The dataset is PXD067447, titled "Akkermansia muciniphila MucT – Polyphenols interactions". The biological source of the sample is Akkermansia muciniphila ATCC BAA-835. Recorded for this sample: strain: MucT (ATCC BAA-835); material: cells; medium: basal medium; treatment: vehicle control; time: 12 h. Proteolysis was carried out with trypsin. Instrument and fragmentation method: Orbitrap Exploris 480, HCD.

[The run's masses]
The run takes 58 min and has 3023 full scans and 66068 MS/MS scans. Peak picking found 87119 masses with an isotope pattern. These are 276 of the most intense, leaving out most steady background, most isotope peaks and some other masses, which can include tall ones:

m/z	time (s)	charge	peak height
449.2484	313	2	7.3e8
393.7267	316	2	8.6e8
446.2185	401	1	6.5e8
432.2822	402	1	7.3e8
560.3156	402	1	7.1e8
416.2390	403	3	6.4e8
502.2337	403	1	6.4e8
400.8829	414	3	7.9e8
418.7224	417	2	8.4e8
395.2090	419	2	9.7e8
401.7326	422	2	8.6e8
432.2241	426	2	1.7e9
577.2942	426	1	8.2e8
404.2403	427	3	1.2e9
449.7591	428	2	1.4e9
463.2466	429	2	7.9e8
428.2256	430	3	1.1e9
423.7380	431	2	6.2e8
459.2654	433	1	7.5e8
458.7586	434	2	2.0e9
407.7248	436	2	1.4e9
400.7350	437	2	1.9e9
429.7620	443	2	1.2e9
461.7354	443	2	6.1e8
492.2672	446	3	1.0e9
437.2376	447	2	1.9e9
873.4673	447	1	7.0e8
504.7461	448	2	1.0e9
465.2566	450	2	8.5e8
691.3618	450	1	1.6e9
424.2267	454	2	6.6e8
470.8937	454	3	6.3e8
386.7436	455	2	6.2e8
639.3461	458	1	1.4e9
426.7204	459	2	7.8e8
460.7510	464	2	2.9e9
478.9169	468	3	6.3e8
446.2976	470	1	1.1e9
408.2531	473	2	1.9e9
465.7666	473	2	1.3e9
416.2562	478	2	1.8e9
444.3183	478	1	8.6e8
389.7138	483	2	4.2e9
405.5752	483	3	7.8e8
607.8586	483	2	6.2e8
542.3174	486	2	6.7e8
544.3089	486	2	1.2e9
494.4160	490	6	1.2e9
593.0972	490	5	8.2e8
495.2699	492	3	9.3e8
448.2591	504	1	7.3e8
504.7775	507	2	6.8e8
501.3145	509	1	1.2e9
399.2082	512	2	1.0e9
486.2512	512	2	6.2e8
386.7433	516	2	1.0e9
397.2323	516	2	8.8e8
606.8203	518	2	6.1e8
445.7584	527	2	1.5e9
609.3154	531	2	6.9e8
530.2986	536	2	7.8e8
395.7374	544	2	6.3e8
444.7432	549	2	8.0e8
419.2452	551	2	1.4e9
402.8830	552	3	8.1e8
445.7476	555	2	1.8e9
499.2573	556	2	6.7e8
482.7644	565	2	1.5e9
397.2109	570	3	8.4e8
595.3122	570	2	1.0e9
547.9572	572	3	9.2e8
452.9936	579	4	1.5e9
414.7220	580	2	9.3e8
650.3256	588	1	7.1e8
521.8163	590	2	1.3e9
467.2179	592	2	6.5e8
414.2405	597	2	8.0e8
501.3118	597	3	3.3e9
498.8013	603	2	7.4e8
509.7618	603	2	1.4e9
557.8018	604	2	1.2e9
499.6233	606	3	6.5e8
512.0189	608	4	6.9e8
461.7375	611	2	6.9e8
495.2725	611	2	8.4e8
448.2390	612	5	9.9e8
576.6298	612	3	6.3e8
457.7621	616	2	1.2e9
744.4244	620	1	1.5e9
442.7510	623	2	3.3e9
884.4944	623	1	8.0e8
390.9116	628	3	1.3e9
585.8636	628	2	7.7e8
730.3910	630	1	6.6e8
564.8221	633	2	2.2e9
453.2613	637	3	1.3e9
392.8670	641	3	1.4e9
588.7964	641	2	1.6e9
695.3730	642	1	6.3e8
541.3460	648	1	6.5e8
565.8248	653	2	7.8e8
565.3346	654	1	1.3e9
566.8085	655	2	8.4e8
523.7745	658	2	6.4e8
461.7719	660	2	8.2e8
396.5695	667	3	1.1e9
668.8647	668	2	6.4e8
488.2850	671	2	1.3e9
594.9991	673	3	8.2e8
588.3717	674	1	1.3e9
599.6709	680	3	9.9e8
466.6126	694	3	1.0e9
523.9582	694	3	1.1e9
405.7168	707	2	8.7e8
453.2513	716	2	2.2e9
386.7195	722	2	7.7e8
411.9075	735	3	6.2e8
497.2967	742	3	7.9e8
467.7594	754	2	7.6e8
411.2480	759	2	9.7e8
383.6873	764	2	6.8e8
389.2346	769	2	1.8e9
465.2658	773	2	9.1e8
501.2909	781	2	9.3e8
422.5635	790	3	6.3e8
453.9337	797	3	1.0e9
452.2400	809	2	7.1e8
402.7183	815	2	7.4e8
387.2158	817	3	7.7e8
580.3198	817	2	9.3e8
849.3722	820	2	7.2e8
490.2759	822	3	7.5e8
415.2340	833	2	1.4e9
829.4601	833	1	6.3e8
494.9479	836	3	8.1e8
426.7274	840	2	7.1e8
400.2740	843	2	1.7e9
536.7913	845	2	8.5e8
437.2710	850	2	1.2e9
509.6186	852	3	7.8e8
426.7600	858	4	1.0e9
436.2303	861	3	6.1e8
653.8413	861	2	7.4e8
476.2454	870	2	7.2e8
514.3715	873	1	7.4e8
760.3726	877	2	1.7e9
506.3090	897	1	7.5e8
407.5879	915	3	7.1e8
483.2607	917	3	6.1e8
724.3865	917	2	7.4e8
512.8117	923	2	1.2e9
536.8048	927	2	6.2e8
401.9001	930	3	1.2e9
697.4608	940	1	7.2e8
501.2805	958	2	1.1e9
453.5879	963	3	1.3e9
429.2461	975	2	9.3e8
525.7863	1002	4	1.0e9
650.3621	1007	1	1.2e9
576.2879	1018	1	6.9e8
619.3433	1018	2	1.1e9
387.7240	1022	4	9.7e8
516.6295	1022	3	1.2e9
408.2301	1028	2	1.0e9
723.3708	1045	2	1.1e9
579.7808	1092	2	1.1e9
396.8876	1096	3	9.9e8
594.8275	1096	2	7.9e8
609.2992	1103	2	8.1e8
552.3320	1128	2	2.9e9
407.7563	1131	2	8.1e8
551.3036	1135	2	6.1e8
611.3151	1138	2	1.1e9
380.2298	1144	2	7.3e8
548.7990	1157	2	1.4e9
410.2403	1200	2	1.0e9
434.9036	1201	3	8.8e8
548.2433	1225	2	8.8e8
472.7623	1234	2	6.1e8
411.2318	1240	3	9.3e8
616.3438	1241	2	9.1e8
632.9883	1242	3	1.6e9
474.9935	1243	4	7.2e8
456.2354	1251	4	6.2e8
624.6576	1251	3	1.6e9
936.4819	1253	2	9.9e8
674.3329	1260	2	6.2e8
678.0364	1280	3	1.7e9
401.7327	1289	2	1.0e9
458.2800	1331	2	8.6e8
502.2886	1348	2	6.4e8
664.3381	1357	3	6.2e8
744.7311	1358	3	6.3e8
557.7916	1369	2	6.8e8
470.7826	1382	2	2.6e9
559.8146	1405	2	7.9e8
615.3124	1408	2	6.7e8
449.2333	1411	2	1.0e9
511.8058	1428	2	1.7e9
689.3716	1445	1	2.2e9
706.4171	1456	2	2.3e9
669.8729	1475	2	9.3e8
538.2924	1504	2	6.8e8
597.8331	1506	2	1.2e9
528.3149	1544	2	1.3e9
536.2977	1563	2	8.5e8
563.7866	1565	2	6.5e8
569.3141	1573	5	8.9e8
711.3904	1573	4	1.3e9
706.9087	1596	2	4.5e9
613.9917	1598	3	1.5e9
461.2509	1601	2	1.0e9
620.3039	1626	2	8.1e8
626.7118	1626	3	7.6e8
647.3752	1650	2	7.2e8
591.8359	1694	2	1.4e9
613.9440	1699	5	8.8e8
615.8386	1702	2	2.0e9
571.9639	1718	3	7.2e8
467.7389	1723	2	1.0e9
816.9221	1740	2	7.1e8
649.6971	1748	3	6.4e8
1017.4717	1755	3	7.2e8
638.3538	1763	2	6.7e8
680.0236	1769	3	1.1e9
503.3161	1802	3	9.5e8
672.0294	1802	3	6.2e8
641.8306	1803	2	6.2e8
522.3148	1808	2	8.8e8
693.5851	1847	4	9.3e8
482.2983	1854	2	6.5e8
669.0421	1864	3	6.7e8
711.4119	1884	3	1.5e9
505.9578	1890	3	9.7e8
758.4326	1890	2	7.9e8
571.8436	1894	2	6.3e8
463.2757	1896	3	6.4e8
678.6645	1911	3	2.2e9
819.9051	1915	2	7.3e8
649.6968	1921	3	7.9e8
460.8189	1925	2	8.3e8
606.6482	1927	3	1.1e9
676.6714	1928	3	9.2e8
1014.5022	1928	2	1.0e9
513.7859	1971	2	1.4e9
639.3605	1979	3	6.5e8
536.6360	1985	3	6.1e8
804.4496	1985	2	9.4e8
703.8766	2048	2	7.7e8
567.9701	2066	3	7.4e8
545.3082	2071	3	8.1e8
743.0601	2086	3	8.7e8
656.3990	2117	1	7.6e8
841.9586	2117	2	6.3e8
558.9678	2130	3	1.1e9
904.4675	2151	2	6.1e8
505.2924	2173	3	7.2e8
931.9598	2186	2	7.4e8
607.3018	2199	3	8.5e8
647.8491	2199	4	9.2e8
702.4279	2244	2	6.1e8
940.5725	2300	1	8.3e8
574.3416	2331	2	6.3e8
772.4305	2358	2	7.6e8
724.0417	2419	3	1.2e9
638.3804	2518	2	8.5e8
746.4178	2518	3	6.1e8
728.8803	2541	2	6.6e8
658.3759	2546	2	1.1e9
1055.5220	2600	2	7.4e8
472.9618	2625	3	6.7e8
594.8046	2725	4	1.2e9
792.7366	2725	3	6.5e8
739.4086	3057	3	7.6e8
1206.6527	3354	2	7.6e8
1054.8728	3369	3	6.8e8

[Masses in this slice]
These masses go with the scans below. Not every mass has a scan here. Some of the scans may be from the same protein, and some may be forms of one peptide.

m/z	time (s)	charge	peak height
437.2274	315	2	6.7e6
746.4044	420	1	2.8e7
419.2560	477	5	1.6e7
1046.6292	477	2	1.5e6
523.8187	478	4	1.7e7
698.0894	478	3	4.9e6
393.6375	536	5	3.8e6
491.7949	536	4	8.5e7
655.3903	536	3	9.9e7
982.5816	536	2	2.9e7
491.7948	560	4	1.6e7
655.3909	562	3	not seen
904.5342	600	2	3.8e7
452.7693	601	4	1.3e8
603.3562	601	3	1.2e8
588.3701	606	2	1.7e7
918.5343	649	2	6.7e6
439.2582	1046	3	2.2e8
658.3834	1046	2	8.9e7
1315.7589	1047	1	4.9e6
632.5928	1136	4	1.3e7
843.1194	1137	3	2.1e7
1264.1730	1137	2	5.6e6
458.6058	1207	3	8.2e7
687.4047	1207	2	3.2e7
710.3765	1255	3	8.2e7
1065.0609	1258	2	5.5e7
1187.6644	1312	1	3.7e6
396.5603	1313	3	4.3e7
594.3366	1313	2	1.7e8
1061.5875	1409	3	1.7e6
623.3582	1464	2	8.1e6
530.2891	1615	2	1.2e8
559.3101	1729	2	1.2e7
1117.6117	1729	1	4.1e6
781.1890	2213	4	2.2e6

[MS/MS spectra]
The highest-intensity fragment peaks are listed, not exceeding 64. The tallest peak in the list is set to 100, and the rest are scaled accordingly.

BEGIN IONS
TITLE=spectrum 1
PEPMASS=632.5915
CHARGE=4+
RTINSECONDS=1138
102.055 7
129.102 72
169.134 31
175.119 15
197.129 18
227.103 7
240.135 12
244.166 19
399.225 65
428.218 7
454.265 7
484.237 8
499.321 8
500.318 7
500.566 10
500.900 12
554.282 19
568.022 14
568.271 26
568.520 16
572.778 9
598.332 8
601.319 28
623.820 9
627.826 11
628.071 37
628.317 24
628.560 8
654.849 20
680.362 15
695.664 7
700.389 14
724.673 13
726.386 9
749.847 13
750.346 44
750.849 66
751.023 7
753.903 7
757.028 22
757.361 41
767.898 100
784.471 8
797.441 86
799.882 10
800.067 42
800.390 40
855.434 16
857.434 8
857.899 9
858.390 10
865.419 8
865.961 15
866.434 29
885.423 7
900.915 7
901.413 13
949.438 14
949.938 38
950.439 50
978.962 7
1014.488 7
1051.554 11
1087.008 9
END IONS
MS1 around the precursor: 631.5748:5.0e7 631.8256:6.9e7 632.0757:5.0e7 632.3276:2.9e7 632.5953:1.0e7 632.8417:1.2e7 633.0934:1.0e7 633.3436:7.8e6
Candidates, best first:
1. GGGVKAQQEPVKEPEPVPVVEEPK, probability 90%
From: Translation initiation factor IF-2 (infB, B2UQQ3)
Interpreted peaks: 102.06 [Imm-E], 129.10 [y1-H2O], 244.17 [y2], 399.23 [y7++], 428.22 [b9++], 454.27 [internal EPVK], 484.24 [y4-H2O], 554.28 [internal PVVEE], 598.33 [b7], 601.32 [y5], 654.85 [b13++], 680.36 [internal PVKEPE], 700.39 [y6], 726.39 [b8], 767.90 [b15++], 797.44 [y7], 855.43 [b9], 865.96 [b17++], 1051.55 [b11]

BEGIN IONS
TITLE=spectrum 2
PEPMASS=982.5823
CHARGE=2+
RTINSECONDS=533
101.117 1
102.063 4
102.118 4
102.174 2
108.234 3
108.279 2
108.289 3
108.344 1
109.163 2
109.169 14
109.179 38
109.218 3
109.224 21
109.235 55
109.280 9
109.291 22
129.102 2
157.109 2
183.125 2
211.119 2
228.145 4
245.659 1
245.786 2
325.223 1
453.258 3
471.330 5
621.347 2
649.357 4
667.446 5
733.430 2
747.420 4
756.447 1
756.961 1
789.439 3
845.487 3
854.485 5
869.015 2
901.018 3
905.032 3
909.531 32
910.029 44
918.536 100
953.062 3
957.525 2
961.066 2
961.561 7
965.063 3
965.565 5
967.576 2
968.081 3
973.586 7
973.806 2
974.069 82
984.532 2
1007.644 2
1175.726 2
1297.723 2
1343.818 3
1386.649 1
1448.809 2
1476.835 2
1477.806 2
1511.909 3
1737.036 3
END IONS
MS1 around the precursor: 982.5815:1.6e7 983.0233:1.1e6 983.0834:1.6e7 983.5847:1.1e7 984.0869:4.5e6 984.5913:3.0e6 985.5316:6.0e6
Candidates, best first:
1. RAPQPAPAPAPSRPVPVKK, probability 99%
From: Translation initiation factor IF-2 (infB, B2UQQ3)
Interpreted peaks: 129.10 [y1-H2O], 211.12 [b2-NH3], 228.15 [b2], 325.22 [internal PVK], 453.26 [b4], 471.33 [y4], 621.35 [b6], 649.36 [b13++], 667.45 [y6], 747.42 [b15++], 756.45 [y15++], 789.44 [b8], 845.49 [b17++], 869.02 [y17++], 901.02 [b18-NH3++], 909.53 [b18++], 910.03 [b18++ isotope], 957.53 [b10], 973.59 [precursor-H2O++], 974.07 [precursor-NH3++], 1007.64 [y9], 1175.73 [y11], 1297.72 [b13], 1343.82 [y13], 1476.84 [b15-NH3], 1511.91 [y15], 1737.04 [y17]

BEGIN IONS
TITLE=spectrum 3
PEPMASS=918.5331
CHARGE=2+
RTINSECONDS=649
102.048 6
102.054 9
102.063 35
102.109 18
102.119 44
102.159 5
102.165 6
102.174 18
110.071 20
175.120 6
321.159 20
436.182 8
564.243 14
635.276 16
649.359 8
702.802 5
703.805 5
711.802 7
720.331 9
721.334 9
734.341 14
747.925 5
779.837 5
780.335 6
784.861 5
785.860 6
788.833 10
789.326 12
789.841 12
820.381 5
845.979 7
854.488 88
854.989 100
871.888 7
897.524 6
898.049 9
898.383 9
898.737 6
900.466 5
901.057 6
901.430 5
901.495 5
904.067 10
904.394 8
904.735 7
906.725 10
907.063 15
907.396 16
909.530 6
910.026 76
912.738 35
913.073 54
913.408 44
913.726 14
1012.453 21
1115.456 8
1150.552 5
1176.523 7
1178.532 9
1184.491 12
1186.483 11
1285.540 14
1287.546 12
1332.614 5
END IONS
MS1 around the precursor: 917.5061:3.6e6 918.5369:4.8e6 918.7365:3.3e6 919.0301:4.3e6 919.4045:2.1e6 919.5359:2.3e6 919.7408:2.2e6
Candidates, best first:
1. RAPQPAPAPAPSRPVPVK, probability 60%
From: Translation initiation factor IF-2 (infB, B2UQQ3), if the peptide is right
Interpreted peaks: 649.36 [b13++], 747.93 [y15-NH3++], 909.53 [precursor-H2O++], 910.03 [precursor-NH3++]

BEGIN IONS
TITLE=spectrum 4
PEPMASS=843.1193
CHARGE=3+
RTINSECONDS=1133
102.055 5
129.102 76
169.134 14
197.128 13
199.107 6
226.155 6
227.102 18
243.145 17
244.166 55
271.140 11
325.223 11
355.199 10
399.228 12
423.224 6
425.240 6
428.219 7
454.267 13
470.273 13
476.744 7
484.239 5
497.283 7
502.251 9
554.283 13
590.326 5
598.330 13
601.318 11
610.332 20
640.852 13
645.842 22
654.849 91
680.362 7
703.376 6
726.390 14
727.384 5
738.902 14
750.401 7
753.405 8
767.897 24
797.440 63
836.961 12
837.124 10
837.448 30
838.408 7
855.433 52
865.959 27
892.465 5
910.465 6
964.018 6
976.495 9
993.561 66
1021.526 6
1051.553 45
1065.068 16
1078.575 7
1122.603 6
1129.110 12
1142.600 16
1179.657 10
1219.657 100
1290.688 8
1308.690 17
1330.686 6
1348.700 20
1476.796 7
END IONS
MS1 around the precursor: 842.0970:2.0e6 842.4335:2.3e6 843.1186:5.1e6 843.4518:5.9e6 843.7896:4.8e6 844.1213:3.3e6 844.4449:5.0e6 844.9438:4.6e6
The same neutral mass as scan 1, in a different charge state and at about the same time. The peaks in common include that scan's b9++, b11, b13++, b15++, b17++, y2, y5 and y7.
Candidates, best first:
1. GGGVKAQQEPVKEPEPVPVVEEPK, probability 99%
From: Translation initiation factor IF-2 (infB, B2UQQ3)
Interpreted peaks: 102.06 [Imm-E], 129.10 [y1-H2O], 169.13 [internal PV-CO], 197.13 [internal PV], 199.11 [internal EP-CO], 226.16 [y2-H2O], 227.10 [internal EP], 243.15 [a4], 244.17 [y2], 271.14 [b4], 325.22 [internal PVK], 355.20 [y3-H2O], 423.22 [internal PEPV], 425.24 [internal PVVE], 428.22 [b9++], 454.27 [internal EPVK], 470.27 [b6], 476.74 [b10++], 484.24 [y4-H2O], 497.28 [y9++], 502.25 [y4], 554.28 [internal PVVEE], 590.33 [b12++], 598.33 [b7], 601.32 [y5], 610.33 [y11++], 645.84 [b13-H2O++], 654.85 [b13++], 680.36 [internal PVKEPE], 703.38 [b14++], 726.39 [b8], 738.90 [y13++], 767.90 [b15++], 797.44 [y7], 836.96 [y15++], 837.45 [precursor-NH3+++], 838.41 [b9-NH3], 855.43 [b9], 865.96 [b17++], 964.02 [b19++], 993.56 [y9], 1051.55 [b11], 1065.07 [y19++], 1122.60 [y10], 1129.11 [y20++], 1142.60 [b22++], 1179.66 [b12], 1219.66 [y11], 1290.69 [b13-H2O], 1308.69 [b13], 1330.69 [y12-H2O], 1348.70 [y12], 1476.80 [y13]

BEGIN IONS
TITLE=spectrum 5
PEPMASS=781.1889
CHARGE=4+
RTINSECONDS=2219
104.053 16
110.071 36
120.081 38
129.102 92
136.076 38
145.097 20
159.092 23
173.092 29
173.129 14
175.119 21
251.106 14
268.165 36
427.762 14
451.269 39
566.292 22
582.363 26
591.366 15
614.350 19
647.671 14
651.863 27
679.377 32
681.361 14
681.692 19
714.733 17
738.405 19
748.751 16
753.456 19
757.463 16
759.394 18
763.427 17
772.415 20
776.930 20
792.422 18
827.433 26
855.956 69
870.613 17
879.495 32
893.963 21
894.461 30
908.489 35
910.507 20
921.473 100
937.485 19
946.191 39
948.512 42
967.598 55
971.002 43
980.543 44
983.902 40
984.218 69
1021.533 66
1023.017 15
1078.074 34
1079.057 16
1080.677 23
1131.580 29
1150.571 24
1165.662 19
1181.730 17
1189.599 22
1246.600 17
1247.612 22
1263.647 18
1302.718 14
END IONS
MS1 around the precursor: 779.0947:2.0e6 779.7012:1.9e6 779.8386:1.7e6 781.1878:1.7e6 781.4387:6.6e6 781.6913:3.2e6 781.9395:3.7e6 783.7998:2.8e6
Candidates, best first:
1. ATLITRTPIITVMGHVDHGKTSLLDYIR, probability 99%
From: Translation initiation factor IF-2 (infB, B2UQQ3)
Interpreted peaks: 104.05 [Imm-M], 110.07 [Imm-H], 136.08 [Imm-Y], 145.10 [a2], 173.09 [b2], 175.12 [y1], 268.17 [b3-H2O], 427.76 [b8++], 451.27 [y3], 566.29 [y4], 582.36 [b11-H2O++], 591.37 [b11++], 647.67 [y17+++], 651.86 [y11++], 679.38 [y5], 681.36 [y18+++], 681.69 [y18+++ isotope], 714.73 [b20+++], 757.46 [b7], 763.43 [y27++++], 776.93 [precursor-NH3++++], 827.43 [y14++], 855.96 [y15++], 879.50 [y7], 908.49 [y24+++], 910.51 [b17++], 921.47 [y16++], 946.19 [y25+++], 967.60 [b9], 971.00 [y17++], 980.54 [y8], 983.90 [y26+++], 1021.53 [y18++], 1078.07 [y19++], 1080.68 [b10], 1165.66 [y10], 1181.73 [b11], 1302.72 [y11]

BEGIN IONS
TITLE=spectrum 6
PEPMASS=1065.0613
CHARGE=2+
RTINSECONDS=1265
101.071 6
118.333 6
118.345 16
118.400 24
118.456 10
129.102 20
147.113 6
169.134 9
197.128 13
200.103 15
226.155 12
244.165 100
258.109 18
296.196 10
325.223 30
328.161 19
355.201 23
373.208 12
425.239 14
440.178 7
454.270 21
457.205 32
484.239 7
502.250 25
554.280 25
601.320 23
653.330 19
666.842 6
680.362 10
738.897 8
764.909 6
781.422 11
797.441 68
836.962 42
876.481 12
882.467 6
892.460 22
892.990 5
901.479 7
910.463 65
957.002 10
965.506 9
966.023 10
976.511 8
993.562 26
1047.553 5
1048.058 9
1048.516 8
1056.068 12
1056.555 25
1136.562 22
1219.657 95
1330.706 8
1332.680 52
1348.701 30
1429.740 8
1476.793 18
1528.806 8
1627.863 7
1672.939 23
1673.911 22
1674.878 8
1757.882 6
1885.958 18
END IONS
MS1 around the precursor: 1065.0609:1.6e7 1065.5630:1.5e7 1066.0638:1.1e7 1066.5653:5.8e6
Against scan 4, the neutral mass is about 398.23 Da lighter. The peaks in common include scan 4's y5, y7, y9, y11, y12, y13, y13++ and y15++. Moved by the same mass: that scan's b7 to 200.10 (b2 here), b8 to 328.16 (b3 here), b9 to 457.21 (b4 here), b11 to 653.33 (b6 here), b12 to 781.42 (b7 here).
Candidates, best first:
1. AQQEPVKEPEPVPVVEEPK, probability 99%
From: Translation initiation factor IF-2 (infB, B2UQQ3)
Interpreted peaks: 101.07 [Imm-Q], 129.10 [y1-H2O], 147.11 [y1], 169.13 [internal PV-CO], 197.13 [internal PV], 200.10 [b2], 226.16 [y2-H2O], 244.17 [y2], 258.11 [internal QE], 296.20 [internal VPV], 325.22 [internal PVK], 328.16 [b3], 355.20 [y3-H2O], 373.21 [y3], 425.24 [internal PVVE], 440.18 [b4-NH3], 454.27 [internal EPVK], 457.21 [b4], 484.24 [y4-H2O], 502.25 [y4], 554.28 [internal PVVEE], 601.32 [y5], 653.33 [b6], 666.84 [b12++], 680.36 [internal PVKEPE], 738.90 [y13++], 764.91 [b14++], 781.42 [b7], 797.44 [y7], 836.96 [y15++], 882.47 [a8], 892.46 [b8-H2O], 901.48 [y16++], 910.46 [b8], 957.00 [y17-NH3++], 965.51 [y17++], 993.56 [y9], 1056.56 [precursor-NH3++], 1136.56 [b10], 1219.66 [y11], 1332.68 [b12], 1348.70 [y12], 1429.74 [b13], 1476.79 [y13], 1528.81 [b14], 1627.86 [b15], 1885.96 [b17]

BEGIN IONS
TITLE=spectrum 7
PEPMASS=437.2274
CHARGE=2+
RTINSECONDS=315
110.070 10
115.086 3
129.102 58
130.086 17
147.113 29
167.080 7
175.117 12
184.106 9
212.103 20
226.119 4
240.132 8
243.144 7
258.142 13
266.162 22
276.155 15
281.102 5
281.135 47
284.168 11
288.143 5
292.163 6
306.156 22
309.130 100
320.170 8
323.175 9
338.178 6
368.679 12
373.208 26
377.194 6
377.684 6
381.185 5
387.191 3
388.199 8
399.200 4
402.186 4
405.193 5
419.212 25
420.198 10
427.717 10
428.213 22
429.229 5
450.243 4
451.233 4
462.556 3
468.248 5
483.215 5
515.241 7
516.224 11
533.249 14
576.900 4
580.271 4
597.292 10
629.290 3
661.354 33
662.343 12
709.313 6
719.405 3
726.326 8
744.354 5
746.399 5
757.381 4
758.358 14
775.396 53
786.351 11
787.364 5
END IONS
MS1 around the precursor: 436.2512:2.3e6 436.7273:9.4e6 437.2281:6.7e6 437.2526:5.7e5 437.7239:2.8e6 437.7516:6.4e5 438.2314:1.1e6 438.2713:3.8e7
Candidates, best first:
1. PNKQEEK isolated at M+1, probability 99%
From: Translation initiation factor IF-2 (infB, B2UQQ3)
Interpreted peaks: 129.10 [y1-H2O], 130.09 [y1-NH3], 147.11 [y1], 184.11 [a2], 212.10 [b2], 226.12 [b4-NH3++], 258.14 [y2-H2O], 276.16 [y2], 323.18 [b3-NH3], 387.19 [y3-H2O], 388.20 [y6++], 405.19 [y3], 427.72 [precursor-H2O++], 428.21 [precursor-NH3++], 450.24 [b4-H2O], 451.23 [b4-NH3], 468.25 [b4], 515.24 [y4-H2O], 516.22 [y4-NH3], 533.25 [y4], 580.27 [b5-NH3], 597.29 [b5], 661.35 [y5], 709.31 [b6-NH3], 757.38 [y6-H2O], 758.36 [y6-NH3], 775.40 [y6]

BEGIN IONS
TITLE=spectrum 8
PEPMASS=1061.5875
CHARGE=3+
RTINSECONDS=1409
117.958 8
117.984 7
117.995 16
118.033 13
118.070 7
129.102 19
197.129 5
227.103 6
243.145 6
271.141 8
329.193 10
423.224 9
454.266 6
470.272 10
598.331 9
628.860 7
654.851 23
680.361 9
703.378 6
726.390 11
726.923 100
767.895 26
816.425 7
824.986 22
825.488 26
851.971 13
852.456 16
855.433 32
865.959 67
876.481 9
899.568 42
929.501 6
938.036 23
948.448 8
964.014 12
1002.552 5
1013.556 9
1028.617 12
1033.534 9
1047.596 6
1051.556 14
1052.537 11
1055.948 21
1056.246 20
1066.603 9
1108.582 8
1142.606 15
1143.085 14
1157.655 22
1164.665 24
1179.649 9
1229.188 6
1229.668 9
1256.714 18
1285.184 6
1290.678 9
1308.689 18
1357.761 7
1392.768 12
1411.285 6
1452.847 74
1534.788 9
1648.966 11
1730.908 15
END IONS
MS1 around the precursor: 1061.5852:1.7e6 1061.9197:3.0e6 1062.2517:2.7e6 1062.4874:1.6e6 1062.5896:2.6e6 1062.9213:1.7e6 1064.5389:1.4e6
Against scan 1, the neutral mass is about 655.40 Da heavier. The peaks in common include that scan's b7, b8, b9, b11, b13++, b15++ and b17++. Moved by the same mass, divided by the ion's charge: that scan's y2 to 899.57 (y8 here), y5 to 1256.71 (y11 here), y7 to 1452.85 (y13 here), y7++ to 726.92 (y13++ here).
Candidates, best first:
1. GGGVKAQQEPVKEPEPVPVVEEPKATLITR, probability 99%
From: Translation initiation factor IF-2 (infB, B2UQQ3)
Interpreted peaks: 197.13 [internal PV], 227.10 [internal EP], 243.15 [a4], 271.14 [b4], 423.22 [internal PEPV], 454.27 [internal EPVK], 470.27 [b6], 598.33 [b7], 628.86 [y11++], 654.85 [b13++], 680.36 [internal PVKEPE], 703.38 [b14++], 726.39 [b8], 726.92 [y13++], 767.90 [b15++], 816.43 [b16++], 824.99 [y15++], 825.49 [y15++ isotope], 855.43 [b9], 865.96 [b17++], 899.57 [y8], 938.04 [y17++], 964.01 [b19++], 1002.55 [y18++], 1013.56 [b20++], 1028.62 [y9], 1033.53 [b11-H2O], 1051.56 [b11], 1066.60 [y19++], 1142.61 [b22++], 1157.66 [y10], 1164.67 [y21++], 1179.65 [b12], 1229.19 [y22++], 1256.71 [y11], 1290.68 [b25++], 1308.69 [b13], 1392.77 [y25++], 1452.85 [y13], 1534.79 [b15], 1648.97 [y15], 1730.91 [b17]

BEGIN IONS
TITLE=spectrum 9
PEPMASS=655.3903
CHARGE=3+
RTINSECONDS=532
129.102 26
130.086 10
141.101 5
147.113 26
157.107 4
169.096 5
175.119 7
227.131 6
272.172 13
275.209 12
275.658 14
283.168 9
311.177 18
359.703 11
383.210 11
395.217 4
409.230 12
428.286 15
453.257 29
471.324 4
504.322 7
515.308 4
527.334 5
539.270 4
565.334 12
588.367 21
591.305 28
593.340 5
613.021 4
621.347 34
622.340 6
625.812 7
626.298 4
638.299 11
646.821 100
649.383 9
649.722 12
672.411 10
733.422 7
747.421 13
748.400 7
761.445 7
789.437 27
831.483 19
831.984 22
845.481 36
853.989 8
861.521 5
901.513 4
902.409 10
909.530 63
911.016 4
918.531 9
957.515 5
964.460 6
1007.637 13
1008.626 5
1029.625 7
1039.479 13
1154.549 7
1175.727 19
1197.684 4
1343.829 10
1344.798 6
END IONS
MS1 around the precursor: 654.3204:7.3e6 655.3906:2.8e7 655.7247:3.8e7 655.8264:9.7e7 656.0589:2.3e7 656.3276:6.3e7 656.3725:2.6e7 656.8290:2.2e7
The same neutral mass as scan 2, at another charge and at about the same time. The peaks in common include scan 2's b6, b8, b15++, b17++, b18++, y4, y9 and y11.
Candidates, best first:
1. RAPQPAPAPAPSRPVPVKK, probability 99%
From: Translation initiation factor IF-2 (infB, B2UQQ3)
Interpreted peaks: 129.10 [y1-H2O], 130.09 [y1-NH3], 141.10 [internal AP-CO], 147.11 [y1], 169.10 [internal AP], 227.13 [b4++], 275.21 [y2], 275.66 [b5++], 311.18 [b6++], 359.70 [b7++], 453.26 [b4], 471.32 [y4], 504.32 [y9++], 588.37 [y11++], 621.35 [b6], 649.38 [precursor-H2O+++], 649.72 [precursor-H2O+++ isotope], 672.41 [y13++], 747.42 [b15++], 761.45 [a8], 789.44 [b8], 845.48 [b17++], 909.53 [b18++], 1007.64 [y9], 1175.73 [y11]

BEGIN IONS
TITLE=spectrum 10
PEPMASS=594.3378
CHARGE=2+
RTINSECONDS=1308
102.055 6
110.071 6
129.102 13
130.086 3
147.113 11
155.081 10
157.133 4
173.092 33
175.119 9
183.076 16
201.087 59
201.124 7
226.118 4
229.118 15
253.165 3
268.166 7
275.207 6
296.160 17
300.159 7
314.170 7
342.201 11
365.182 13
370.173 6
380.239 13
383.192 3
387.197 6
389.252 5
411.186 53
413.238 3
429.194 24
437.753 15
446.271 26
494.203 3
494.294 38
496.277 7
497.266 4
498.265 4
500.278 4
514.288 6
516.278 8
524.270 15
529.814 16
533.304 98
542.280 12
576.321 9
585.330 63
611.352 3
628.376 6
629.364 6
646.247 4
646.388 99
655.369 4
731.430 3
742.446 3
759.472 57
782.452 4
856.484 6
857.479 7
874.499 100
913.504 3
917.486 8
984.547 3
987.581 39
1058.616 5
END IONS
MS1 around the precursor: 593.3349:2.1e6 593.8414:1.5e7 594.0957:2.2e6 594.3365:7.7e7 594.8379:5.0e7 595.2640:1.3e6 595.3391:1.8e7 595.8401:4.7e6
Candidates, best first:
1. EALDLLSGNKK, probability 99%
From: Translation initiation factor IF-2 (infB, B2UQQ3)
Interpreted peaks: 102.06 [a1], 129.10 [y1-H2O], 130.09 [y1-NH3], 147.11 [y1], 173.09 [a2], 183.08 [b2-H2O], 201.09 [b2], 201.12 [internal LS], 229.12 [internal LD], 275.21 [y2], 296.16 [b3-H2O], 314.17 [b3], 342.20 [internal LDL], 380.24 [y7++], 387.20 [internal SGNK], 389.25 [y3], 411.19 [b4-H2O], 413.24 [internal ALDL], 429.19 [b4], 437.75 [y8++], 446.27 [y4], 494.29 [y9++], 514.29 [a5], 516.28 [y5-NH3], 524.27 [b5-H2O], 529.81 [y10++], 533.30 [y5], 542.28 [b5], 585.33 [precursor-H2O++], 628.38 [y6-H2O], 629.36 [y6-NH3], 646.39 [y6], 655.37 [b6], 742.45 [y7-NH3], 759.47 [y7], 856.48 [y8-H2O], 857.48 [y8-NH3], 874.50 [y8], 987.58 [y9], 1058.62 [y10]

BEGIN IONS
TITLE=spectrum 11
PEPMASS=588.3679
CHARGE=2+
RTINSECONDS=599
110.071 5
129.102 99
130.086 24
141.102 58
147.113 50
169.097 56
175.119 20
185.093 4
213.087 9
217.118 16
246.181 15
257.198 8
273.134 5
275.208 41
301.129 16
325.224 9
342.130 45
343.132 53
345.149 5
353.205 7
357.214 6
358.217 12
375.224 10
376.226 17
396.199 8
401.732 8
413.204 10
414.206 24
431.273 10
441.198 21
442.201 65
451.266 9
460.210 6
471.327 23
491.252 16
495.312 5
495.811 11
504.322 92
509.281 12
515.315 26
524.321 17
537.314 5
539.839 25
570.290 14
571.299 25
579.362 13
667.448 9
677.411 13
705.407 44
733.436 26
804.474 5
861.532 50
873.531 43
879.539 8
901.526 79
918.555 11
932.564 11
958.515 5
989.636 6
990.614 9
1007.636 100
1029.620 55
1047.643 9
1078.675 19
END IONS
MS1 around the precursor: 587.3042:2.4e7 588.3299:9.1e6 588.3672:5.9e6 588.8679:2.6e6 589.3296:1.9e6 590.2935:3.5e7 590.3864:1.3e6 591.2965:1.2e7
Against scan 9, the neutral mass is about 788.43 Da lighter. Shared peaks include scan 9's y1, y2, y4, y9 and y9++. Moved by the same mass, divided by the ion's charge: scan 9's b15++ to 353.21 (b7++ here), b17++ to 451.27 (b9++ here), b18++ to 515.32 (b10++ here).
Candidates, best first:
1. PAPSRPVPVKK, probability 99%
From: Translation initiation factor IF-2 (infB, B2UQQ3)
Interpreted peaks: 129.10 [y1-H2O], 130.09 [y1-NH3], 141.10 [a2], 147.11 [y1], 169.10 [b2], 185.09 [internal PS], 257.20 [y2-H2O], 275.21 [y2], 325.22 [internal PVK], 353.21 [b7++], 401.73 [b8++], 451.27 [b9++], 471.33 [y4], 495.31 [y9-H2O++], 495.81 [y9-NH3++], 504.32 [y9++], 509.28 [b5], 515.32 [b10++], 537.31 [internal PSRPV], 539.84 [y10++], 579.36 [precursor-H2O++], 667.45 [y6], 677.41 [a7], 705.41 [b7], 873.53 [a9], 901.53 [b9], 990.61 [y9-NH3], 1007.64 [y9], 1029.62 [b10], 1078.68 [y10]

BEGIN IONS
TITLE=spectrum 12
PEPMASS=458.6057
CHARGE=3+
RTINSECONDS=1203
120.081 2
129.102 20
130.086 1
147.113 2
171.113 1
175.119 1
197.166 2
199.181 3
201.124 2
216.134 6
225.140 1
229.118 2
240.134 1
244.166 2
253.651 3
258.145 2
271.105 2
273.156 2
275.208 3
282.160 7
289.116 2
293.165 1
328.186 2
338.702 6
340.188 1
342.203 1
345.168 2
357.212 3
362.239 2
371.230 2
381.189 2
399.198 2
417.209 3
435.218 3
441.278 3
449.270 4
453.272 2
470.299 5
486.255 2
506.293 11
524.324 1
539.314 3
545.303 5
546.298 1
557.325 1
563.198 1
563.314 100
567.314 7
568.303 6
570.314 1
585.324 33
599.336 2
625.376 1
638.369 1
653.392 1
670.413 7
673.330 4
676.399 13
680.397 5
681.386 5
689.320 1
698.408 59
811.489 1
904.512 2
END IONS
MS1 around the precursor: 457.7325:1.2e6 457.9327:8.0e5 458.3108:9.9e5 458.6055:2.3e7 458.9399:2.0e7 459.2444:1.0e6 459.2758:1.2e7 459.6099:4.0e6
Candidates, best first:
1. KEVLDLIGGSSKK, probability 99%
From: Translation initiation factor IF-2 (infB, B2UQQ3)
Interpreted peaks: 129.10 [y1-H2O], 130.09 [y1-NH3], 147.11 [y1], 171.11 [internal IG], 201.12 [internal EV-CO], 216.13 [y4-H2O++], 225.14 [y4++], 229.12 [internal EV], 240.13 [b2-H2O], 253.65 [y5++], 258.15 [b2], 273.16 [y6-H2O++], 275.21 [y2], 282.16 [y6++], 289.12 [internal GGSS], 293.17 [b5++], 328.19 [internal VLD], 338.70 [y7++], 340.19 [b3-NH3], 342.20 [internal EVL], 357.21 [b3], 362.24 [y3], 449.27 [y4], 453.27 [b4-NH3], 470.30 [b4], 506.29 [y5], 545.30 [y6-H2O], 563.31 [y6], 567.31 [b5-H2O], 568.30 [b5-NH3], 585.32 [b5], 670.41 [a6], 676.40 [y7], 680.40 [b6-H2O], 681.39 [b6-NH3], 698.41 [b6], 811.49 [b7], 904.51 [y9]

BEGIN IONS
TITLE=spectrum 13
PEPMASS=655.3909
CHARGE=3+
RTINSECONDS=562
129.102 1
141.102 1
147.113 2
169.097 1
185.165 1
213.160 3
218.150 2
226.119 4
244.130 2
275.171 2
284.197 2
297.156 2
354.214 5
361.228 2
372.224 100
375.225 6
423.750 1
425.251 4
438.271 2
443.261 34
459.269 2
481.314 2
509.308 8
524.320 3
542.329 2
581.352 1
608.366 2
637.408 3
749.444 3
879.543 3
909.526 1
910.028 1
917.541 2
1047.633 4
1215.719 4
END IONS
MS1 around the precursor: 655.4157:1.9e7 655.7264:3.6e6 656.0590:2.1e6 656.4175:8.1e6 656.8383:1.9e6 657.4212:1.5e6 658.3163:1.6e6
Candidates, best first:
1. KRAPQPAPAPAPSRPVPVK, probability 90%
From: Translation initiation factor IF-2 (infB, B2UQQ3)
Interpreted peaks: 129.10 [y1-H2O], 147.11 [y1], 375.23 [b7++], 423.75 [b8++], 459.27 [b9++], 524.32 [y10++], 581.35 [b5], 608.37 [y12++], 749.44 [b7], 879.54 [y8], 909.53 [b18++], 910.03 [y18-NH3++], 917.54 [b9], 1047.63 [y10], 1215.72 [y12]

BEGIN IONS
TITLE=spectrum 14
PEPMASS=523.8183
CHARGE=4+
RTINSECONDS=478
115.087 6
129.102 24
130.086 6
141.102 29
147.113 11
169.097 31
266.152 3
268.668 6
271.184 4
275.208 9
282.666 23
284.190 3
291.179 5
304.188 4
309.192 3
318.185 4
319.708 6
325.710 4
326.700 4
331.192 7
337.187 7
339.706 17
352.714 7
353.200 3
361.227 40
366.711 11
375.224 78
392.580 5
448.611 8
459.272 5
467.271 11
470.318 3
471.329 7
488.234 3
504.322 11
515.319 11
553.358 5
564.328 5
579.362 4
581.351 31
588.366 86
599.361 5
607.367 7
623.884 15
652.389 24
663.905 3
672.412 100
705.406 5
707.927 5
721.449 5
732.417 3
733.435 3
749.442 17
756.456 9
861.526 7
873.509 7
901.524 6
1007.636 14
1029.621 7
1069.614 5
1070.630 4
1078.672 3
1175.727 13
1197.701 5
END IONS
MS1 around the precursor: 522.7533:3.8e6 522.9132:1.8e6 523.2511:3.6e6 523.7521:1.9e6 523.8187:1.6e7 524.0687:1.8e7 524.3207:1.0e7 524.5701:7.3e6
Compared with scan 13, this peptide measures about 128.09 Da heavier. Recurring here: that scan's b5, b7, b7++, b9++ and y1. Shifted by that mass, divided by the ion's charge: that scan's y8 to 1007.64 (y9 here), y10 to 1175.73 (y11 here), y10++ to 588.37 (y11++ here), y12++ to 672.41 (y13++ here).
Candidates, best first:
1. KRAPQPAPAPAPSRPVPVKK, probability 99%
From: Translation initiation factor IF-2 (infB, B2UQQ3)
Interpreted peaks: 129.10 [y1-H2O], 130.09 [y1-NH3], 141.10 [internal AP-CO], 147.11 [y1], 169.10 [internal AP], 266.15 [internal PAP], 275.21 [y2], 282.67 [b5-NH3++], 291.18 [b5++], 331.19 [b6-NH3++], 337.19 [internal PAPA], 339.71 [b6++], 366.71 [b7-NH3++], 375.22 [b7++], 392.58 [y11+++], 448.61 [y13+++], 459.27 [b9++], 471.33 [y4], 504.32 [y9++], 553.36 [a5], 564.33 [b5-NH3], 579.36 [y11-H2O++], 581.35 [b5], 588.37 [y11++], 623.88 [y12++], 672.41 [y13++], 707.93 [y14++], 721.45 [a7], 732.42 [b7-NH3], 749.44 [b7], 756.46 [y15++], 1007.64 [y9], 1078.67 [y10], 1175.73 [y11]

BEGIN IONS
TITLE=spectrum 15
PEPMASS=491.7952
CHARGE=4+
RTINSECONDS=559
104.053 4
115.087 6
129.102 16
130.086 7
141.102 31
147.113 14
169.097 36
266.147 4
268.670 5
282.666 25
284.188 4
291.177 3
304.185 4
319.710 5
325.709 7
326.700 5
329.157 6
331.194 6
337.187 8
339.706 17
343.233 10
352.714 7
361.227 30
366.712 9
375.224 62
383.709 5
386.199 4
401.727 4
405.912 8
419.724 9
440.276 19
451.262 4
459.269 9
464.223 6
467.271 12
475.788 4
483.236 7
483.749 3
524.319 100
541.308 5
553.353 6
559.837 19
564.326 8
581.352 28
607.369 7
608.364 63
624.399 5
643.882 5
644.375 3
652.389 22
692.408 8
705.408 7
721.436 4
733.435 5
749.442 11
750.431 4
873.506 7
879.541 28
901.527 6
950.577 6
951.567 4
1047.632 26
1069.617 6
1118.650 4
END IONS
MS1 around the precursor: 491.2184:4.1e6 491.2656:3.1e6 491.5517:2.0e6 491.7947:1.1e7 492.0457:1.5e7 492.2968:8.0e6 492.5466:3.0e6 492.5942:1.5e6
The same neutral mass as scan 13, at another charge and at about the same time. The peaks in common include that scan's b7, b7++, b9++, y1, y8, y10, y10++ and y12++.
Candidates, best first:
1. KRAPQPAPAPAPSRPVPVK, probability 99%
From: Translation initiation factor IF-2 (infB, B2UQQ3)
Interpreted peaks: 129.10 [y1-H2O], 130.09 [y1-NH3], 141.10 [internal AP-CO], 147.11 [y1], 169.10 [internal AP], 266.15 [internal PAP], 282.67 [b5-NH3++], 291.18 [b5++], 331.19 [b6-NH3++], 337.19 [internal PAPA], 339.71 [b6++], 343.23 [y3], 366.71 [b7-NH3++], 375.22 [b7++], 405.91 [y12+++], 440.28 [y8++], 459.27 [b9++], 475.79 [y9++], 524.32 [y10++], 553.35 [a5], 559.84 [y11++], 564.33 [b5-NH3], 581.35 [b5], 608.36 [y12++], 643.88 [y13++], 692.41 [y14++], 749.44 [b7], 879.54 [y8], 950.58 [y9], 1047.63 [y10]

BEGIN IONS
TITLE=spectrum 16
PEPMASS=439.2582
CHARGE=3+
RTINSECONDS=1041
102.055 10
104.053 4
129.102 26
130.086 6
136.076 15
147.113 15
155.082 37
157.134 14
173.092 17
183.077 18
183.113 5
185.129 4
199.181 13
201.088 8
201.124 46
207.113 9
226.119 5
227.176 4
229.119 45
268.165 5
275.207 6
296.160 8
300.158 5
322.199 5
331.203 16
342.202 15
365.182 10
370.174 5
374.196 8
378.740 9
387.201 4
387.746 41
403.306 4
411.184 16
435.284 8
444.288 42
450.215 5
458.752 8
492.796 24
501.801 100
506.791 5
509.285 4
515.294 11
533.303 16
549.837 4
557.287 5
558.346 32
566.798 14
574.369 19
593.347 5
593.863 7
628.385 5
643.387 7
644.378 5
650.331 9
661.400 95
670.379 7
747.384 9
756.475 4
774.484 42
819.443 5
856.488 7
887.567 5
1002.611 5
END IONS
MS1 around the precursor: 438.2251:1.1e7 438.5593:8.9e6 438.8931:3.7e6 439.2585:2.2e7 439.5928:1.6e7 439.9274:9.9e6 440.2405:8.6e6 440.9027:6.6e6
Relative to scan 10, the neutral mass is about 128.09 Da heavier. Shared peaks include that scan's b2, y1 and y2. Shifted by that mass, divided by the ion's charge: scan 10's y4 to 574.37 (y5 here), y5 to 661.40 (y6 here), y6 to 774.48 (y7 here), y7 to 887.57 (y8 here), y7++ to 444.29 (y8++ here).
Candidates, best first:
1. EALDLLSGNKKK, probability 99%
From: Translation initiation factor IF-2 (infB, B2UQQ3)
Interpreted peaks: 102.06 [a1], 129.10 [y1-H2O], 130.09 [y1-NH3], 147.11 [y1], 157.13 [internal AL-CO], 173.09 [a2], 183.08 [b2-H2O], 183.11 [internal LS-H2O], 185.13 [internal AL], 199.18 [internal LL-CO], 201.09 [b2], 201.12 [internal LS], 227.18 [internal LL], 229.12 [internal LD], 275.21 [y2], 296.16 [b3-H2O], 300.16 [internal ALD], 322.20 [y6-H2O++], 331.20 [y6++], 342.20 [internal LDL], 378.74 [y7-H2O++], 387.20 [internal SGNK], 387.75 [y7++], 403.31 [y3], 411.18 [b4-H2O], 435.28 [y8-H2O++], 444.29 [y8++], 492.80 [y9-H2O++], 501.80 [y9++], 558.35 [y10++], 574.37 [y5], 593.86 [y11++], 643.39 [y6-H2O], 644.38 [y6-NH3], 661.40 [y6], 756.48 [y7-H2O], 774.48 [y7], 887.57 [y8]

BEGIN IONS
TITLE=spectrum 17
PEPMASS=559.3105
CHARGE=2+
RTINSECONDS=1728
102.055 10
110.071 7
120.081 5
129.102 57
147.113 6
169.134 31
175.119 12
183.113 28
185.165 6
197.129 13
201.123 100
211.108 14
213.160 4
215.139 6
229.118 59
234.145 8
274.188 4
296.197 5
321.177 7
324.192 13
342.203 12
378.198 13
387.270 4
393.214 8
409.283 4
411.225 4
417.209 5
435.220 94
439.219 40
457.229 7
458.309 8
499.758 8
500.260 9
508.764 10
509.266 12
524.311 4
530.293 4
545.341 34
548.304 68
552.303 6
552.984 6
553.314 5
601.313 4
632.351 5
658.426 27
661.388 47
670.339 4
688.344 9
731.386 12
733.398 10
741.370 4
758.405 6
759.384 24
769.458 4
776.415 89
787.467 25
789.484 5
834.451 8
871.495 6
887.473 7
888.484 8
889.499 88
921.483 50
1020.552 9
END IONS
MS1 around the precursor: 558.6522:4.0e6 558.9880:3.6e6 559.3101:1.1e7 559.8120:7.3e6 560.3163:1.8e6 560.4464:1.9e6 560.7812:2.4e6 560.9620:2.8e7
Candidates, best first:
1. EVLDLIGGSSK, probability 99%
From: Translation initiation factor IF-2 (infB, B2UQQ3)
Interpreted peaks: 102.06 [a1], 129.10 [y1-H2O], 147.11 [y1], 185.17 [internal VL-CO], 201.12 [a2], 211.11 [b2-H2O], 213.16 [internal VL], 229.12 [b2], 234.15 [y2], 321.18 [y3], 324.19 [b3-H2O], 342.20 [b3], 378.20 [y4], 417.21 [y5-H2O], 435.22 [y5], 439.22 [b4-H2O], 457.23 [b4], 530.29 [y6-H2O], 548.30 [y6], 552.30 [b5-H2O], 661.39 [y7], 758.41 [y8-H2O], 759.38 [y8-NH3], 776.42 [y8], 871.50 [y9-H2O], 889.50 [y9]

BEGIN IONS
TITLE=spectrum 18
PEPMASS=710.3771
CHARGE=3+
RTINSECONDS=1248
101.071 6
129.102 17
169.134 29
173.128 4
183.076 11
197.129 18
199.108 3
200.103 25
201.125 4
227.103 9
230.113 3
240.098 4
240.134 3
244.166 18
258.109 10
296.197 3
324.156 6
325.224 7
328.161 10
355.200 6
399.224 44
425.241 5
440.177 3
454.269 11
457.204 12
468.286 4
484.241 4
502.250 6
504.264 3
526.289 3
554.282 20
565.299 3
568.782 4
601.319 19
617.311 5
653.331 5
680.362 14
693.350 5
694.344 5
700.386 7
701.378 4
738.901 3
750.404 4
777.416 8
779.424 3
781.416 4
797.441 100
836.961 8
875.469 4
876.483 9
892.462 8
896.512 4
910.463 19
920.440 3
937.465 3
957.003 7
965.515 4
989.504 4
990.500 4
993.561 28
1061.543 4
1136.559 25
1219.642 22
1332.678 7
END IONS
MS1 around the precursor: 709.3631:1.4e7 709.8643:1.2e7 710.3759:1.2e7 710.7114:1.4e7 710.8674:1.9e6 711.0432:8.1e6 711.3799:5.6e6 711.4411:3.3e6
The same neutral mass as scan 6, in a different charge state and at about the same time. Recurring here: scan 6's y2, y4, y5, y7, y9, y13++, y15++ and y17++.
Candidates, best first:
1. AQQEPVKEPEPVPVVEEPK, probability 99%
From: Translation initiation factor IF-2 (infB, B2UQQ3)
Interpreted peaks: 101.07 [Imm-Q], 129.10 [y1-H2O], 169.13 [internal PV-CO], 183.08 [b2-NH3], 197.13 [internal PV], 199.11 [internal EP-CO], 200.10 [b2], 227.10 [internal EP], 230.11 [internal QE-CO], 240.10 [internal QE-H2O], 244.17 [y2], 258.11 [internal QE], 296.20 [internal VPV], 324.16 [internal PEP], 325.22 [internal PVK], 328.16 [b3], 355.20 [y3-H2O], 399.22 [y7++], 425.24 [internal PVVE], 440.18 [b4-NH3], 454.27 [internal EPVK], 457.20 [b4], 484.24 [y4-H2O], 502.25 [y4], 504.26 [b9++], 554.28 [internal PVVEE], 568.78 [b10++], 601.32 [y5], 617.31 [b11++], 653.33 [b6], 680.36 [internal PVKEPE], 700.39 [y6], 738.90 [y13++], 779.42 [y7-H2O], 781.42 [b7], 797.44 [y7], 836.96 [y15++], 896.51 [y8], 910.46 [b8], 957.00 [y17-NH3++], 965.52 [y17++], 989.50 [b9-H2O], 990.50 [b9-H2O isotope], 993.56 [y9], 1136.56 [b10], 1332.68 [b12]

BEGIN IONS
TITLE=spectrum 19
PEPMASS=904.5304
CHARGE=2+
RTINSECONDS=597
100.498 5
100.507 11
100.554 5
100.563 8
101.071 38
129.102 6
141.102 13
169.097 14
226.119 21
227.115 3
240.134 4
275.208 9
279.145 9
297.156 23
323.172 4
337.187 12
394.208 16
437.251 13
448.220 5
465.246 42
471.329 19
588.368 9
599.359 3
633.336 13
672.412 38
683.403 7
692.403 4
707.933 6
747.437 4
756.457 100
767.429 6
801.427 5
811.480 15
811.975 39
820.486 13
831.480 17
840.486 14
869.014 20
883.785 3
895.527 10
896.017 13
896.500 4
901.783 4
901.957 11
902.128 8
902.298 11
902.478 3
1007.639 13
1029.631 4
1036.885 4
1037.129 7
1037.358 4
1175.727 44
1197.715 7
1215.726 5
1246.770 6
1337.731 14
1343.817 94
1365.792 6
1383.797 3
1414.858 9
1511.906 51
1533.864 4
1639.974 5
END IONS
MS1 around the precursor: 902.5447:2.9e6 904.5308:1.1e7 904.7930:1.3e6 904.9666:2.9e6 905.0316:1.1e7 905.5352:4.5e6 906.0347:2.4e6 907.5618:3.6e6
Compared with scan 9, this peptide measures about 156.10 Da lighter. Recurring here: that scan's y2, y4, y9, y11, y11++ and y13++. Moved by the same mass, divided by the ion's charge: that scan's b4 to 297.16 (b3 here), b6 to 465.25 (b5 here), b8 to 633.34 (b7 here), b17++ to 767.43 (b16++ here), b18++ to 831.48 (b17++ here).
Candidates, best first:
1. APQPAPAPAPSRPVPVKK, probability 99%
From: Translation initiation factor IF-2 (infB, B2UQQ3)
Interpreted peaks: 101.07 [Imm-Q], 129.10 [y1-H2O], 141.10 [a2], 169.10 [b2], 226.12 [internal PQ], 240.13 [internal APA], 275.21 [y2], 279.15 [b3-H2O], 297.16 [b3], 323.17 [internal PQP], 337.19 [internal PAPA], 394.21 [b4], 437.25 [a5], 448.22 [b5-NH3], 465.25 [b5], 471.33 [y4], 588.37 [y11++], 633.34 [b7], 672.41 [y13++], 707.93 [y14++], 756.46 [y15++], 767.43 [b16++], 801.43 [b9], 811.48 [y16-H2O++], 811.98 [y16-NH3++], 820.49 [y16++], 831.48 [b17++], 869.01 [y17++], 895.53 [precursor-H2O++], 896.02 [precursor-NH3++], 1007.64 [y9], 1175.73 [y11], 1246.77 [y12], 1337.73 [b14], 1343.82 [y13], 1414.86 [y14], 1511.91 [y15], 1533.86 [b16], 1639.97 [y16]

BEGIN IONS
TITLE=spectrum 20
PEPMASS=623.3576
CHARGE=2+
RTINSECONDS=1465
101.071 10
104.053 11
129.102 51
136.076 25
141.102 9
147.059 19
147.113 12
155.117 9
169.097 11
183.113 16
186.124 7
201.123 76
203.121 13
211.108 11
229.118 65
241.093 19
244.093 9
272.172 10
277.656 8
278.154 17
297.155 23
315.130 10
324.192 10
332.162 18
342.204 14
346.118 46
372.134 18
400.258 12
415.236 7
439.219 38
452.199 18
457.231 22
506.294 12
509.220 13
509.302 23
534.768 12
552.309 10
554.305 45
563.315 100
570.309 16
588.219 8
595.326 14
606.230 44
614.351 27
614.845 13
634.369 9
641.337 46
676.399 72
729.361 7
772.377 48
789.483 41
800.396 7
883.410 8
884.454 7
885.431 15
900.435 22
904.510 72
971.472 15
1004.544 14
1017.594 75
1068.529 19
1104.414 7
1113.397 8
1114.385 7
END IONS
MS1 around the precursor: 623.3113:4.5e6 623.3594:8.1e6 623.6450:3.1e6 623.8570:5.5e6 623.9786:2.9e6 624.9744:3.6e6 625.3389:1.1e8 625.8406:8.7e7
Against scan 17, this peptide measures about 128.09 Da heavier. Recurring here: scan 17's b2, b3, b4 and y1. Moved by the same mass: scan 17's y4 to 506.29 (y5 here), y5 to 563.32 (y6 here), y6 to 676.40 (y7 here), y7 to 789.48 (y8 here), y8 to 904.51 (y9 here).
Candidates, best first:
1. EVLDLIGGSSKK, probability 99%
From: Translation initiation factor IF-2 (infB, B2UQQ3)
Interpreted peaks: 129.10 [y1-H2O], 147.11 [y1], 201.12 [a2], 211.11 [b2-H2O], 229.12 [b2], 324.19 [b3-H2O], 342.20 [b3], 439.22 [b4-H2O], 457.23 [b4], 506.29 [y5], 509.30 [y10++], 563.32 [y6], 570.31 [b5], 614.35 [precursor-H2O++], 614.85 [precursor-NH3++], 676.40 [y7], 789.48 [y8], 904.51 [y9], 1017.59 [y10]
Probable second peptide in the scan: VMNEAIAAPAQMSPNAPR, 3+, precursor 623.31. Ions: 272.17 [y2], 554.31 [y5], 641.34 [y6], 729.36 [b7], 772.38 [y7], 800.40 [b8], 900.44 [y8], 971.47 [y9], 1068.53 [y10]

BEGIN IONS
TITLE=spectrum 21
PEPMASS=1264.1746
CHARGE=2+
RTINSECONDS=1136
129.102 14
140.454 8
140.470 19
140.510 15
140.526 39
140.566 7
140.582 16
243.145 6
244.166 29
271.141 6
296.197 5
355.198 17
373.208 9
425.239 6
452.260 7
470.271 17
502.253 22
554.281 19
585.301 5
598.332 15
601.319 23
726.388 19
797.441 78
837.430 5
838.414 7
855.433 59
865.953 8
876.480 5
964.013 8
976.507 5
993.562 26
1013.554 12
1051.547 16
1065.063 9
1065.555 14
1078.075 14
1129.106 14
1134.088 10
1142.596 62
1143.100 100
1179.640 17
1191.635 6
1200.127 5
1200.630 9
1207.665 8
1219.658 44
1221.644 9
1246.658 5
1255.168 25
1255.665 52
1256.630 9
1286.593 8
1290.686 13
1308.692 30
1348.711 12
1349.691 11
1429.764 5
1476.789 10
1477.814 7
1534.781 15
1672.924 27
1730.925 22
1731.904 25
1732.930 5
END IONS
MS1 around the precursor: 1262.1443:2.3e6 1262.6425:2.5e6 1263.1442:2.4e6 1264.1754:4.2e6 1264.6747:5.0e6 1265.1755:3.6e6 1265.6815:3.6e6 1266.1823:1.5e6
Same neutral mass as scan 4, in a different charge state and at about the same time. Recurring here: scan 4's y5, y7, y9, y11, y12, y13, y19++ and y20++.
Candidates, best first:
1. GGGVKAQQEPVKEPEPVPVVEEPK, probability 99%
From: Translation initiation factor IF-2 (infB, B2UQQ3)
Interpreted peaks: 129.10 [y1-H2O], 243.15 [a4], 244.17 [y2], 271.14 [b4], 296.20 [internal VPV], 355.20 [y3-H2O], 373.21 [y3], 425.24 [internal PVVE], 452.26 [b6-H2O], 470.27 [b6], 502.25 [y4], 554.28 [internal PVVEE], 598.33 [b7], 601.32 [y5], 726.39 [b8], 797.44 [y7], 837.43 [b9-H2O], 838.41 [b9-NH3], 855.43 [b9], 865.95 [b17++], 964.01 [b19++], 993.56 [y9], 1013.55 [b20++], 1051.55 [b11], 1065.06 [y19++], 1078.08 [b21++], 1129.11 [y20++], 1134.09 [b22-NH3++], 1142.60 [b22++], 1143.10 [b22++ isotope], 1179.64 [b12], 1219.66 [y11], 1255.17 [precursor-H2O++], 1255.67 [precursor-NH3++], 1290.69 [b13-H2O], 1308.69 [b13], 1348.71 [y12], 1476.79 [y13], 1534.78 [b15], 1672.92 [y15], 1730.93 [b17]

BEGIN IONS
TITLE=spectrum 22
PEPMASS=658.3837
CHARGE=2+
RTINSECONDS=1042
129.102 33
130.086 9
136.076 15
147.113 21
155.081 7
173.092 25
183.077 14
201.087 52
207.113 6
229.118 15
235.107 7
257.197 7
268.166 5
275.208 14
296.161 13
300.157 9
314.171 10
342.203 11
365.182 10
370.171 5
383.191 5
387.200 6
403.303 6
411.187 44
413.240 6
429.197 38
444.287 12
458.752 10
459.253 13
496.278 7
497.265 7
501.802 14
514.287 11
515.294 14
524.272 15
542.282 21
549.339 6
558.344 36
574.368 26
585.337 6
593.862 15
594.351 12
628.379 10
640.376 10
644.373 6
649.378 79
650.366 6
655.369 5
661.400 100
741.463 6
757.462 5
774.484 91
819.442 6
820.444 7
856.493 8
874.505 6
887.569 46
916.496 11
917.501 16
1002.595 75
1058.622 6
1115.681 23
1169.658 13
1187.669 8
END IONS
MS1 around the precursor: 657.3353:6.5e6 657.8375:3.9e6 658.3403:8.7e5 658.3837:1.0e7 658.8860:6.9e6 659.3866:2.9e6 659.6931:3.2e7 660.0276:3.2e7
The same neutral mass as scan 16, in a different charge state and at about the same time. The peaks in common include scan 16's y5, y6, y7, y8, y8++, y9++, y10++ and y11++.
Candidates, best first:
1. EALDLLSGNKKK, probability 99%
From: Translation initiation factor IF-2 (infB, B2UQQ3)
Interpreted peaks: 129.10 [y1-H2O], 130.09 [y1-NH3], 147.11 [y1], 173.09 [a2], 183.08 [b2-H2O], 201.09 [b2], 229.12 [internal LD], 257.20 [y2-H2O], 275.21 [y2], 296.16 [b3-H2O], 300.16 [internal ALD], 314.17 [b3], 342.20 [internal LDL], 387.20 [internal SGNK], 403.30 [y3], 411.19 [b4-H2O], 413.24 [internal ALDL], 429.20 [b4], 444.29 [y8++], 501.80 [y9++], 514.29 [a5], 524.27 [b5-H2O], 542.28 [b5], 549.34 [y10-H2O++], 558.34 [y10++], 574.37 [y5], 585.34 [b11++], 593.86 [y11++], 644.37 [y6-NH3], 649.38 [precursor-H2O++], 655.37 [b6], 661.40 [y6], 757.46 [y7-NH3], 774.48 [y7], 887.57 [y8], 1002.60 [y9], 1115.68 [y10], 1169.66 [b11]

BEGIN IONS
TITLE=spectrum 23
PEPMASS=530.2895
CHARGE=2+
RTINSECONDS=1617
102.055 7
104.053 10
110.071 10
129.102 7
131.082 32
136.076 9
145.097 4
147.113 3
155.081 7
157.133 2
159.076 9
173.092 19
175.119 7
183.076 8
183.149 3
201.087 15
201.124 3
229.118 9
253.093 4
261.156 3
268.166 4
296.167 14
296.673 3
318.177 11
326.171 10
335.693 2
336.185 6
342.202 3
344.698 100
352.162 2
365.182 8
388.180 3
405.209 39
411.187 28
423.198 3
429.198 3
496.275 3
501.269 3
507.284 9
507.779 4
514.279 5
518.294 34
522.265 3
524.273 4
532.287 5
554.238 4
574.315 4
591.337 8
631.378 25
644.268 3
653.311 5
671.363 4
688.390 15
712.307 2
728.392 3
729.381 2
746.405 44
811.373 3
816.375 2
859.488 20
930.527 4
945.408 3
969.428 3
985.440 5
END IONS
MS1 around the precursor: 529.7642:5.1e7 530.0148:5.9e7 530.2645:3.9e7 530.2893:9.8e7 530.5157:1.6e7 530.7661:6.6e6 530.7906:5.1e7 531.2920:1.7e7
Compared with scan 10, the neutral mass is about 128.10 Da lighter. The peaks in common include scan 10's b2, b4 and y1. Moved by the same mass: scan 10's y3 to 261.16 (y2 here), y4 to 318.18 (y3 here), y5 to 405.21 (y4 here), y6 to 518.29 (y5 here), y7 to 631.38 (y6 here).
Candidates, best first:
1. EALDLLSGNK, probability 99%
From: Translation initiation factor IF-2 (infB, B2UQQ3)
Interpreted peaks: 102.06 [a1], 129.10 [y1-H2O], 147.11 [y1], 173.09 [a2], 183.08 [b2-H2O], 201.09 [b2], 201.12 [internal LS], 229.12 [internal LD], 261.16 [y2], 318.18 [y3], 342.20 [internal LDL], 388.18 [y4-NH3], 405.21 [y4], 411.19 [b4-H2O], 429.20 [b4], 501.27 [y5-NH3], 518.29 [y5], 524.27 [b5-H2O], 631.38 [y6], 728.39 [y7-H2O], 729.38 [y7-NH3], 746.41 [y7], 859.49 [y8], 930.53 [y9]
Probable second peptide in the scan: SAMGLHDVYEPLDPPYRR, 4+, precursor 529.76. Ions: 159.08 [b2], 175.12 [y1], 591.34 [y4], 688.39 [y5], 712.31 [b7], 811.37 [b8]

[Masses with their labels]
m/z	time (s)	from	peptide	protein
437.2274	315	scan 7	PNKQEEK isolated at M+1	infB
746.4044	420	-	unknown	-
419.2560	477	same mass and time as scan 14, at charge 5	KRAPQPAPAPAPSRPVPVKK	infB
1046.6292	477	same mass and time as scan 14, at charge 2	KRAPQPAPAPAPSRPVPVKK	infB
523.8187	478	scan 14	KRAPQPAPAPAPSRPVPVKK	infB
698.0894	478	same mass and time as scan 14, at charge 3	KRAPQPAPAPAPSRPVPVKK	infB
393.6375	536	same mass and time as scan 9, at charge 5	RAPQPAPAPAPSRPVPVKK	infB
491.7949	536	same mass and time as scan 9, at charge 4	RAPQPAPAPAPSRPVPVKK	infB
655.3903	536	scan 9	RAPQPAPAPAPSRPVPVKK	infB
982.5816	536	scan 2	RAPQPAPAPAPSRPVPVKK	infB
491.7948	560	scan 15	KRAPQPAPAPAPSRPVPVK	infB
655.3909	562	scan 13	KRAPQPAPAPAPSRPVPVK	infB
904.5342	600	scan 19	APQPAPAPAPSRPVPVKK	infB
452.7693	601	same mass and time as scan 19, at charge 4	APQPAPAPAPSRPVPVKK	infB
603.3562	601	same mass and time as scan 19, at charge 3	APQPAPAPAPSRPVPVKK	infB
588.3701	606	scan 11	PAPSRPVPVKK	infB
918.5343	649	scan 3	RAPQPAPAPAPSRPVPVK (uncertain)	infB, if the peptide is right
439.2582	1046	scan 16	EALDLLSGNKKK	infB
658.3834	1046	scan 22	EALDLLSGNKKK	infB
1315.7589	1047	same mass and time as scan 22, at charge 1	EALDLLSGNKKK	infB
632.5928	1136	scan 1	GGGVKAQQEPVKEPEPVPVVEEPK	infB
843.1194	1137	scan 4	GGGVKAQQEPVKEPEPVPVVEEPK	infB
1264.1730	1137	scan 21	GGGVKAQQEPVKEPEPVPVVEEPK	infB
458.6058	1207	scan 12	KEVLDLIGGSSKK	infB
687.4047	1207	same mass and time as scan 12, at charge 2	KEVLDLIGGSSKK	infB
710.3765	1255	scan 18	AQQEPVKEPEPVPVVEEPK	infB
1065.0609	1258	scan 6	AQQEPVKEPEPVPVVEEPK	infB
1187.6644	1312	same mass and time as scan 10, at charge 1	EALDLLSGNKK	infB
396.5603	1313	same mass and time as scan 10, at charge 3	EALDLLSGNKK	infB
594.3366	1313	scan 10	EALDLLSGNKK	infB
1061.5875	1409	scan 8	GGGVKAQQEPVKEPEPVPVVEEPKATLITR	infB
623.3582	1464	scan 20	EVLDLIGGSSKK	infB
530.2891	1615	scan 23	EALDLLSGNK	infB
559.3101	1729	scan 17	EVLDLIGGSSK	infB
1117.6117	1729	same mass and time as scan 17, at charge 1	EVLDLIGGSSK	infB
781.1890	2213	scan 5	ATLITRTPIITVMGHVDHGKTSLLDYIR	infB

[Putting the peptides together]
- Scans 1, 2, 4, 5, 6, 7, 8, 9, 10, 11, 12, 13, 14, 15, 16, 17, 18, 19, 20, 21, 22 and 23: 16 peptides of Translation initiation factor IF-2 (infB, B2UQQ3). These scans cover residues 2-8, 12-56 and 155-206 of its 683 residues. Scan 3 may belong here too.